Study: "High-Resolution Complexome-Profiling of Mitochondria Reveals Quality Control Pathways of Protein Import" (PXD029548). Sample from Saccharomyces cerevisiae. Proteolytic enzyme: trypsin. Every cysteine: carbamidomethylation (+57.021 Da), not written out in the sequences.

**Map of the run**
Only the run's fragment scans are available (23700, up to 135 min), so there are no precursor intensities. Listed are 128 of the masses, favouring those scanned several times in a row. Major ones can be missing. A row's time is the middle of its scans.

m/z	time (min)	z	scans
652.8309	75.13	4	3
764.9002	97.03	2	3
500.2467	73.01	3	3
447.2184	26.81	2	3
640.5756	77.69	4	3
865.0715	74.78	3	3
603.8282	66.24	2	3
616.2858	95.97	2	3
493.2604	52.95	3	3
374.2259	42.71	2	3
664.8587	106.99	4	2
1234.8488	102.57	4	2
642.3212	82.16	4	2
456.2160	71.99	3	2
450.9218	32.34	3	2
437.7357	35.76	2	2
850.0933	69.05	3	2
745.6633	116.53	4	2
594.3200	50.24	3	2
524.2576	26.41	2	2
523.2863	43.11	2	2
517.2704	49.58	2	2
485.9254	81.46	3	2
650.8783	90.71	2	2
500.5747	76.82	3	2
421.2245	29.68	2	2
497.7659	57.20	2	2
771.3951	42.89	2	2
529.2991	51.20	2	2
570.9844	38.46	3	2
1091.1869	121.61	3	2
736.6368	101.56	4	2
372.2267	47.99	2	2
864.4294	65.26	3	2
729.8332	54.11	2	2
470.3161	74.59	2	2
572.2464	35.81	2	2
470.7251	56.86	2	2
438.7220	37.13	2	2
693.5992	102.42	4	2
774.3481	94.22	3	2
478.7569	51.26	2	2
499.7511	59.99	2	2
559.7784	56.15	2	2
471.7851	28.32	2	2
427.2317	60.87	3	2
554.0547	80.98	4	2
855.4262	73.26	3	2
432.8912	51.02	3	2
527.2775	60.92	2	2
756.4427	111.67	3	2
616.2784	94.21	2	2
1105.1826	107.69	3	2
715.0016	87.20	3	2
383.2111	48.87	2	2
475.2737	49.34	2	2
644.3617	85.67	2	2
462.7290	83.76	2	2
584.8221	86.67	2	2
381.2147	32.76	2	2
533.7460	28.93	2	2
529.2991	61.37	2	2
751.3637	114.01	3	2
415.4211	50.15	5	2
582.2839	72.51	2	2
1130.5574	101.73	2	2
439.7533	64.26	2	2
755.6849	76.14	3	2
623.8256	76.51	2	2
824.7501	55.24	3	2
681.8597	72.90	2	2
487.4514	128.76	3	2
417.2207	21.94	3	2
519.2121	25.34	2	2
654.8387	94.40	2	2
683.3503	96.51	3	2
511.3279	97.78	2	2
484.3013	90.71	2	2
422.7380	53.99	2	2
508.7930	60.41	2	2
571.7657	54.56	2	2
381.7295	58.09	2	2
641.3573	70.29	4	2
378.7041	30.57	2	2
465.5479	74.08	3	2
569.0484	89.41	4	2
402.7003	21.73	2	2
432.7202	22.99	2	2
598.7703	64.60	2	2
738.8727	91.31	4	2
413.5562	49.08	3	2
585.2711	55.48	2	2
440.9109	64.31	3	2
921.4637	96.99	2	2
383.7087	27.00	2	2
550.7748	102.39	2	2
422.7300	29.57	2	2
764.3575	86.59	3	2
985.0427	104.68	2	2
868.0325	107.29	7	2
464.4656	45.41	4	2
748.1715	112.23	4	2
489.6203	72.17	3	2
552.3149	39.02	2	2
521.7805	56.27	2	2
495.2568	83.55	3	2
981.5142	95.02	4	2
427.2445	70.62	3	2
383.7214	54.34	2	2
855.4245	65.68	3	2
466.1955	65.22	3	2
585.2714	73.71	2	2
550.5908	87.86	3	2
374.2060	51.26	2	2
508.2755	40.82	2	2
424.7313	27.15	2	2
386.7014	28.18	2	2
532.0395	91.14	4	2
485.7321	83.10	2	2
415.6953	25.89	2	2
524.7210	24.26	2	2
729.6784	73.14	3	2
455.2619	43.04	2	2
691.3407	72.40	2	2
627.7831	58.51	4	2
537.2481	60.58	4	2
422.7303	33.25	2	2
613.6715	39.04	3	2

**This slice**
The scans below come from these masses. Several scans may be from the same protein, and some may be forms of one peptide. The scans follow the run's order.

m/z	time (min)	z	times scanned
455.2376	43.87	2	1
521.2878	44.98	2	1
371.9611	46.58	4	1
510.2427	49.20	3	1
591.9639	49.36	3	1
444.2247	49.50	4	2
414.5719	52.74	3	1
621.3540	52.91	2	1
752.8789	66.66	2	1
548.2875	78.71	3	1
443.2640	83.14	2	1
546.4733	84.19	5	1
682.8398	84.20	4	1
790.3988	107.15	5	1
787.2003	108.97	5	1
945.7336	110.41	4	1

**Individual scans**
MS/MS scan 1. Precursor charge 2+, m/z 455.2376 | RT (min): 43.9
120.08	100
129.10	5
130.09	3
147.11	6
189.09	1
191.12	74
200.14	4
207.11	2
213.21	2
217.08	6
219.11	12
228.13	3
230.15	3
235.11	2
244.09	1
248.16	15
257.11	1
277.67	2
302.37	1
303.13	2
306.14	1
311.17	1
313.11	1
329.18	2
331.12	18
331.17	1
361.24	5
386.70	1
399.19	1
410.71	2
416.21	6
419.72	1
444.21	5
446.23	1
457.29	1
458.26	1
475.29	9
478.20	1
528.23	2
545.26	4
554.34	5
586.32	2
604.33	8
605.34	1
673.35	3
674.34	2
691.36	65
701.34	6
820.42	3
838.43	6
Best match: AFSENITK
Assignment confidence: 99%
Lower-ranked matches: none
Source protein: Ferrochelatase, mitochondrial (HEM15, P16622)
Peak annotations: immonium F = 120.08 | y1-H2O = 129.10 | y1-NH3 = 130.09 | y1 = 147.11 | SE-CO internal = 189.09 | a2 = 191.12 | NI-CO internal = 200.14 | FS-CO internal = 207.11 | SE internal = 217.08 | b2 = 219.11 | NI internal = 228.13 | y2-H2O = 230.15 | FS internal = 235.11 | EN internal = 244.09 | y2 = 248.16 | b3 = 306.14 | NIT-H2O internal = 311.17 | SEN-H2O internal = 313.11 | NIT internal = 329.18 | SEN internal = 331.12 | y3 = 361.24 | y7-H2O++ = 410.71 | y7++ = 419.72 | SENI internal = 444.21 | parent-H2O++ = 446.23 | y4-NH3 = 458.26 | y4 = 475.29 | FSEN internal = 478.20 | y5-H2O = 586.32 | y5 = 604.33 | y6-H2O = 673.35 | y6 = 691.36 | y7-H2O = 820.42 | y7 = 838.43

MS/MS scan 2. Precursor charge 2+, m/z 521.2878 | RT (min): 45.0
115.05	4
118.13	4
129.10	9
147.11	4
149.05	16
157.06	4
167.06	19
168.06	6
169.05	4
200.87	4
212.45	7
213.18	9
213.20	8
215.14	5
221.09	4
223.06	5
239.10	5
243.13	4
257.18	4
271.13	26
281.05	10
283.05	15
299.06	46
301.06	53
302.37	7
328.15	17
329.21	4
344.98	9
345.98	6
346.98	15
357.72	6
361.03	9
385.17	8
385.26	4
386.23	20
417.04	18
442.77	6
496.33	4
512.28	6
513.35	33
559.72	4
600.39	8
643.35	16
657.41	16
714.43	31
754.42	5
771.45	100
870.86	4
Best match: (+27.99)-EIGGGSPIRK
Assignment confidence: 90%
Lower-ranked matches: none
Source protein: Ferrochelatase, mitochondrial (HEM15, P16622)
Peak annotations: GG internal = 115.05 | y1-H2O = 129.10 | y1 = 147.11 | a2 = 243.13 | b2 = 271.13 | b3 = 328.15 | y6++ = 329.21 | y7++ = 357.72 | b4 = 385.17 | y8++ = 386.23 | y9++ = 442.77 | y4-NH3 = 496.33 | parent-H2O++ = 512.28 | y4 = 513.35 | y5 = 600.39 | y6 = 657.41 | y7 = 714.43 | y8-NH3 = 754.42 | y8 = 771.45

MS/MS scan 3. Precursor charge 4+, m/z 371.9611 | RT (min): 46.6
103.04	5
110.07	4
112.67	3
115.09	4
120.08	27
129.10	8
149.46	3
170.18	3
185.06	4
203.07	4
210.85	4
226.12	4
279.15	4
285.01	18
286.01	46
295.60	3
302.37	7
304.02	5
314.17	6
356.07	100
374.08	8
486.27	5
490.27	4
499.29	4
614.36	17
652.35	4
Best match: KLQEFPQPVRDK
Assignment confidence: 60%
Lower-ranked matches: something unlisted - 40%
Source protein: Ferrochelatase, mitochondrial (HEM15, P16622), if the peptide is right
Peak annotations: immonium F = 120.08 | y1-H2O = 129.10 | b4 = 499.29 | y5 = 614.36

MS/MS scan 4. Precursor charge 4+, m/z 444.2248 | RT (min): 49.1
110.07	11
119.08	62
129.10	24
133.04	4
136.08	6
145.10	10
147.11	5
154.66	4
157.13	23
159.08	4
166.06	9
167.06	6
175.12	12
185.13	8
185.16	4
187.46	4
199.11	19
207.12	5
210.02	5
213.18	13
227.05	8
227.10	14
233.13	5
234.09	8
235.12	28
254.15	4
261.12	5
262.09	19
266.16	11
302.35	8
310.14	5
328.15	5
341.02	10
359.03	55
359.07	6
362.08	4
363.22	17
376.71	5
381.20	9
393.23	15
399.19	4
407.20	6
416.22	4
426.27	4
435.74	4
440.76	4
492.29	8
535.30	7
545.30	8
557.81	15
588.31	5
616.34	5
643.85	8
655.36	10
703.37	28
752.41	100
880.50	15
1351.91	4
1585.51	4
Best match: TCPETAPHKPYVAFR
Assignment confidence: 99%
Lower-ranked matches: none
Source protein: Ferrochelatase, mitochondrial (HEM15, P16622)
Peak annotations: immonium H = 110.07 | immonium C(cam) = 133.04 | immonium Y = 136.08 | y1 = 175.12 | a2 = 234.09 | b2 = 262.09 | PET-H2O internal = 310.14 | PET internal = 328.15 | PHK internal = 363.22 | y6++ = 376.71 | y3 = 393.23 | PETA internal = 399.19 | TAPH internal = 407.20 | y7++ = 440.76 | y4 = 492.29 | y9++ = 557.81 | y11++ = 643.85 | y5 = 655.36 | y6 = 752.41 | y7 = 880.50

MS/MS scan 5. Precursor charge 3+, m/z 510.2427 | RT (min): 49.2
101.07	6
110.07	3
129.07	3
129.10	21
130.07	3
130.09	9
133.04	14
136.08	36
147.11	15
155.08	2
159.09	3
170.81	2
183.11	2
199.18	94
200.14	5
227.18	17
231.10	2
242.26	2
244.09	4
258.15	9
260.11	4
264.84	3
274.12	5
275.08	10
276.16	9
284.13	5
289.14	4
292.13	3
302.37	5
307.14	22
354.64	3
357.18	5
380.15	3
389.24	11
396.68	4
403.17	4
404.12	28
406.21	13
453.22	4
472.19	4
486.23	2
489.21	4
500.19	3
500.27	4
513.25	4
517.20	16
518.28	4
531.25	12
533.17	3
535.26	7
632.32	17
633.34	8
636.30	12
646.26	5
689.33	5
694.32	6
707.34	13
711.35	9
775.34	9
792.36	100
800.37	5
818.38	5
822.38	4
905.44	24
Best match: KWSEYQATEVCK
Assignment confidence: 99%
Lower-ranked matches: none
Source protein: Ferrochelatase, mitochondrial (HEM15, P16622)
Peak annotations: immonium Q = 101.07 | y1-H2O = 129.10 | y1-NH3 = 130.09 | immonium C(cam) = 133.04 | immonium Y = 136.08 | y1 = 147.11 | immonium W = 159.09 | y2 = 307.14 | SEY internal = 380.15 | y3 = 406.21 | b8-NH3++ = 489.21 | b4-H2O = 513.25 | b4 = 531.25 | y4 = 535.26 | y5 = 636.30 | y6-H2O = 689.33 | b5 = 694.32 | y6 = 707.34 | y7-NH3 = 818.38 | b6 = 822.38
Probable second peptide in the scan: LLCNEIEK, charge 2, m/z 509.77; its peaks: b2 = 227.18 | y2 = 276.16 | y3 = 389.24 | y4 = 518.28 | y5 = 632.32 | y6 = 792.36 | y7 = 905.44

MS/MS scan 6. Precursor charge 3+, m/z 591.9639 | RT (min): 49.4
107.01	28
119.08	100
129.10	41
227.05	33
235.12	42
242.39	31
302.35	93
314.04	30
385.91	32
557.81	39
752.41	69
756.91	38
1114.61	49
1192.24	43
Best match: TCPETAPHKPYVAFR
Assignment confidence: 60%
Lower-ranked matches: something unlisted - 40%
Source protein: Ferrochelatase, mitochondrial (HEM15, P16622), if the peptide is right
Peak annotations: y9++ = 557.81 | y6 = 752.41 | y13++ = 756.91 | y9 = 1114.61

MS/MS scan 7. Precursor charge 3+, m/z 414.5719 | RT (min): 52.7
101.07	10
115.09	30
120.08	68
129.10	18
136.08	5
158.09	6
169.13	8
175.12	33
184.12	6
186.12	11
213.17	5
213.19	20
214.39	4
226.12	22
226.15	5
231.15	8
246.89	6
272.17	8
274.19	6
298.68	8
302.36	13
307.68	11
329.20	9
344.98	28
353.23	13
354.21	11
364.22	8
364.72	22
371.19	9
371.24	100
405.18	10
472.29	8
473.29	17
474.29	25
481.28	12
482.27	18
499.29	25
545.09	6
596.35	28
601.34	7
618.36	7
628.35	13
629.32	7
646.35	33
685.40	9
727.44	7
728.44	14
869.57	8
Best match: KLQEFPQPVR
Assignment confidence: 99%
Lower-ranked matches: none
Source protein: Ferrochelatase, mitochondrial (HEM15, P16622)
Peak annotations: immonium Q = 101.07 | immonium F = 120.08 | y1-NH3 = 158.09 | y1 = 175.12 | y3++ = 186.12 | PQ internal = 226.12 | y2 = 274.19 | y5++ = 298.68 | y3-NH3 = 354.21 | y3 = 371.24 | QEF internal = 405.18 | b4-H2O = 481.28 | y4-NH3 = 482.27 | b4 = 499.29 | y5 = 596.35 | a5 = 618.36 | b5-H2O = 628.35 | b5-NH3 = 629.32 | b5 = 646.35

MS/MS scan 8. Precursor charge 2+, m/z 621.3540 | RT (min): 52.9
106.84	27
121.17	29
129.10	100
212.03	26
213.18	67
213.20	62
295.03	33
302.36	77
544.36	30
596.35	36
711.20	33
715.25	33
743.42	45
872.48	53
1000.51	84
Best match: KLQEFPQPVR
Assignment confidence: 90%
Lower-ranked matches: none
Source protein: Ferrochelatase, mitochondrial (HEM15, P16622)
Peak annotations: y5 = 596.35 | b6 = 743.42 | y7 = 872.48 | y8 = 1000.51

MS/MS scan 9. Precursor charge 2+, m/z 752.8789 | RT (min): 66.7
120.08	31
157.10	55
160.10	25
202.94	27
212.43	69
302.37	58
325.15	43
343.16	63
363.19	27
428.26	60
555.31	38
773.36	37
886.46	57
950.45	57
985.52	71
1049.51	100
Best match: SPTGIVLM(+15.99)NMGGPSK
Assignment confidence: 35%
Lower-ranked matches: SPTGIVLMNM(+15.99)GGPSK - 25%; something unlisted - 40%
Too few site-determining ions to place the modification firmly.
Source protein: Ferrochelatase, mitochondrial (HEM15, P16622), if the peptide is right
Peak annotations, assuming the first: a2 = 157.10 | b4-H2O = 325.15 | b4 = 343.16 | b6 = 555.31 | y8-CH4SO = 773.36 | y9 = 950.45 | y10-CH4SO = 985.52 | y10 = 1049.51

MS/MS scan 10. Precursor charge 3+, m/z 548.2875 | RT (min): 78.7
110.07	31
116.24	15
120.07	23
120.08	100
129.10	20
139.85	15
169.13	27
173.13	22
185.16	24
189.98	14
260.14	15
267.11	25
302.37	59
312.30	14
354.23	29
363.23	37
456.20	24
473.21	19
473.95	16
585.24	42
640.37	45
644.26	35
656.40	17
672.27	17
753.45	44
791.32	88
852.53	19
Best match: PVKDLSLVFGNHEST
Assignment confidence: 90%
Lower-ranked matches: none
Source protein: Ferrochelatase, mitochondrial (HEM15, P16622)
Peak annotations: immonium H = 110.07 | y1 = 120.07 | immonium F = 120.08 | a2 = 169.13 | HE internal = 267.11 | FGNH internal = 456.20 | y4 = 473.21 | b6 = 640.37 | y6 = 644.26 | b7 = 753.45

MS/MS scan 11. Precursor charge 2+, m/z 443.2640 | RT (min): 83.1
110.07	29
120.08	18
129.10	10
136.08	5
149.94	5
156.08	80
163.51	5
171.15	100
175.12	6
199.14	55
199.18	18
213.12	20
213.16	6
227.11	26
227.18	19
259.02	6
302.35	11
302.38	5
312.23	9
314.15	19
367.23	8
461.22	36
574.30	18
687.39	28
Best match: VVLLFSAH
Assignment confidence: 99%
Lower-ranked matches: none
Source protein: Ferrochelatase, mitochondrial (HEM15, P16622)
Peak annotations: immonium H = 110.07 | immonium F = 120.08 | y1 = 156.08 | a2 = 171.15 | b2 = 199.14 | LL-CO internal = 199.18 | VL internal = 213.16 | y2 = 227.11 | LL internal = 227.18 | b3 = 312.23 | y3 = 314.15 | y4 = 461.22 | y5 = 574.30 | y6 = 687.39

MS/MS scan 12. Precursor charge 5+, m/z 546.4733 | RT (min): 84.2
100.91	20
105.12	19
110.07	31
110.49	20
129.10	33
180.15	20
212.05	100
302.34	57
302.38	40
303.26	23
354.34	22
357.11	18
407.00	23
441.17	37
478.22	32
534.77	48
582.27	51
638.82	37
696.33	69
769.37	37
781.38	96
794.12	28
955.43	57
Best match: TSDHIETLHEIDLGVIGESEYKDK
Assignment confidence: 90%
Lower-ranked matches: none
Source protein: Ferrochelatase, mitochondrial (HEM15, P16622)
Peak annotations: immonium H = 110.07 | y1-H2O = 129.10 | b4 = 441.17 | y8++ = 478.22 | y9++ = 534.77 | b10++ = 582.27 | b11++ = 638.82 | b12++ = 696.33 | y6 = 769.37 | b14++ = 781.38 | y8 = 955.43

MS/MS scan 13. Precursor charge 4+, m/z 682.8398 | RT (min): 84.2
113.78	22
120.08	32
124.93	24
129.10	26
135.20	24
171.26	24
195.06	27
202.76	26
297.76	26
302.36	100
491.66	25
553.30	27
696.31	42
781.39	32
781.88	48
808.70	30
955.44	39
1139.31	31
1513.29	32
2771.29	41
The same neutral mass as scan 12, at another charge and at about the same time. The peaks in common include that scan's b12++, b14++ and y8.
Best match: TSDHIETLHEIDLGVIGESEYKDK
Assignment confidence: 60%
Lower-ranked matches: something unlisted - 40%
Source protein: Ferrochelatase, mitochondrial (HEM15, P16622), if the peptide is right
Peak annotations: y1-H2O = 129.10 | y4 = 553.30 | b12++ = 696.31 | b14++ = 781.39 | y8 = 955.44

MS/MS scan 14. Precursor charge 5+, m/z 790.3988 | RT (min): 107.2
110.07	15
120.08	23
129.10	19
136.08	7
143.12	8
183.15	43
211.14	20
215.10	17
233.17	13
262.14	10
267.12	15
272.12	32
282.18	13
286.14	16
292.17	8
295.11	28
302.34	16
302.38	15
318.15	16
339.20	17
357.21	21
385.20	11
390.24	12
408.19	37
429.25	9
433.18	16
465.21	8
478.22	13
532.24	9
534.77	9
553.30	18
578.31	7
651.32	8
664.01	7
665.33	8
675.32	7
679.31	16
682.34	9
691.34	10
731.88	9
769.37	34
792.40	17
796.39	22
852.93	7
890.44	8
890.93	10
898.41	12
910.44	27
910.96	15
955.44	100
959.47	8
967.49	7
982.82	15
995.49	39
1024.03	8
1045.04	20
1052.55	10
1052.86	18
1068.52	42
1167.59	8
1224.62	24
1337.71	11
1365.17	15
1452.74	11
Relative to scan 12, this peptide measures about 1219.63 Da heavier. Recurring here: scan 12's y6, y8, y8++ and y9++.
Best match: VDGLM(+15.99)FIPIAFTSDHIETLHEIDLGVIGESEYKDK
Assignment confidence: 99%
Lower-ranked matches: none
Source protein: Ferrochelatase, mitochondrial (HEM15, P16622)
Peak annotations: immonium H = 110.07 | immonium F = 120.08 | y1-H2O = 129.10 | immonium Y = 136.08 | IP-CO internal = 183.15 | IP internal = 211.14 | b2 = 215.10 | y2 = 262.14 | M(+15.99)F-CO internal = 267.12 | b3 = 272.12 | PIA internal = 282.18 | DGL internal = 286.14 | YK internal = 292.17 | M(+15.99)F internal = 295.11 | GLM(+15.99) internal = 318.15 | y3 = 390.24 | LM(+15.99)F internal = 408.19 | DGLM(+15.99) internal = 433.18 | y8++ = 478.22 | b5 = 532.24 | y9++ = 534.77 | y4 = 553.30 | a6 = 651.32 | b6 = 679.31 | y5 = 682.34 | y6 = 769.37 | b7 = 792.40 | y7 = 898.41 | y8 = 955.44 | y26+++ = 982.82 | y28+++ = 1052.86 | y9 = 1068.52 | y10 = 1167.59 | y11 = 1224.62 | y12 = 1337.71 | y13 = 1452.74

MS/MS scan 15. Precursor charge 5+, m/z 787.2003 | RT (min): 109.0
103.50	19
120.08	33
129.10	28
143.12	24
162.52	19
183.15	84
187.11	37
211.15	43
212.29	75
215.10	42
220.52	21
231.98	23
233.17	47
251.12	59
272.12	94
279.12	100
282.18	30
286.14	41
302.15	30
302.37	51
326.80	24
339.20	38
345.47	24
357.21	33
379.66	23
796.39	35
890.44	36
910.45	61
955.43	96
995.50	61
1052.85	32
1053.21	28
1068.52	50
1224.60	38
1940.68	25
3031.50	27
Compared with scan 14, the neutral mass is about 15.99 Da lighter. Shared peaks include scan 14's b2, b3, y8, y9, y11 and y28+++.
Best match: VDGLMFIPIAFTSDHIETLHEIDLGVIGESEYKDK
Assignment confidence: 60%
Lower-ranked matches: something unlisted - 40%
Source protein: Ferrochelatase, mitochondrial (HEM15, P16622), if the peptide is right
Peak annotations: immonium F = 120.08 | y1-H2O = 129.10 | a2 = 187.11 | b2 = 215.10 | b3 = 272.12 | PIA internal = 282.18 | DGL internal = 286.14 | GLM internal = 302.15 | y8 = 955.43 | y28+++ = 1052.85 | y9 = 1068.52 | y11 = 1224.60

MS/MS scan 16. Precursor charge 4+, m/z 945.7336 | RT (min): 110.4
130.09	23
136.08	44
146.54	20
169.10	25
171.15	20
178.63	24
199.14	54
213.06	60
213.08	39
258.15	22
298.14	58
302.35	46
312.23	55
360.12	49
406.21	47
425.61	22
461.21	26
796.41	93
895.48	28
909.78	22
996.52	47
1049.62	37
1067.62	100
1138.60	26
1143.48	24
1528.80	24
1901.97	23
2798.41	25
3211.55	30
Best match: VVLLFSAHSLPM(+15.99)DVVNTGDAYPAEVAATVYNIMQK
Assignment confidence: 60%
Lower-ranked matches: something unlisted - 40%
Source protein: Ferrochelatase, mitochondrial (HEM15, P16622), if the peptide is right
Peak annotations: y1-NH3 = 130.09 | immonium Y = 136.08 | PA internal = 169.10 | a2 = 171.15 | b2 = 199.14 | y2-NH3 = 258.15 | PAE internal = 298.14 | b3 = 312.23 | PM(+15.99)D internal = 360.12 | y3 = 406.21 | M(+15.99)DVV internal = 461.21 | y6 = 796.41 | y7 = 895.48 | y8 = 996.52 | b10-H2O = 1049.62 | b10 = 1067.62 | y10 = 1138.60

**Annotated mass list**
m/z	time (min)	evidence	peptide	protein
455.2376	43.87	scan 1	AFSENITK	HEM15
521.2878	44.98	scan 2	(+27.99)-EIGGGSPIRK	HEM15
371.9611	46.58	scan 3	KLQEFPQPVRDK (uncertain)	HEM15, if the peptide is right
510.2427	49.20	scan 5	KWSEYQATEVCK	HEM15
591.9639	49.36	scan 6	TCPETAPHKPYVAFR (uncertain)	HEM15, if the peptide is right
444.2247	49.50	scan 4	TCPETAPHKPYVAFR	HEM15
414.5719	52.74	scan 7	KLQEFPQPVR	HEM15
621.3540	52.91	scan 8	KLQEFPQPVR	HEM15
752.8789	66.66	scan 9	SPTGIVLM(+15.99)NMGGPSK (only a guess)	HEM15, if the peptide is right
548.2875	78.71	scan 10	PVKDLSLVFGNHEST	HEM15
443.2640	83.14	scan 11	VVLLFSAH	HEM15
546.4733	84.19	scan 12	TSDHIETLHEIDLGVIGESEYKDK	HEM15
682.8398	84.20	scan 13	TSDHIETLHEIDLGVIGESEYKDK (uncertain)	HEM15, if the peptide is right
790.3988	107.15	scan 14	VDGLM(+15.99)FIPIAFTSDHIETLHEIDLGVIGESEYKDK	HEM15
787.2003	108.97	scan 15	VDGLMFIPIAFTSDHIETLHEIDLGVIGESEYKDK (uncertain)	HEM15, if the peptide is right
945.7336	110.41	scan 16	VVLLFSAHSLPM(+15.99)DVVNTGDAYPAEVAATVYNIMQK (uncertain)	HEM15, if the peptide is right

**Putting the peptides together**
- Scans 1, 2, 4, 5, 7, 8, 10, 11, 12 and 14: 9 peptides of Ferrochelatase, mitochondrial (HEM15, P16622). These scans cover residues 97-117, 122-136, 208-225, 228-235, 298-332 and 379-393 of its 393 residues. Scans 3, 6, 9, 13, 15 and 16 may belong here too.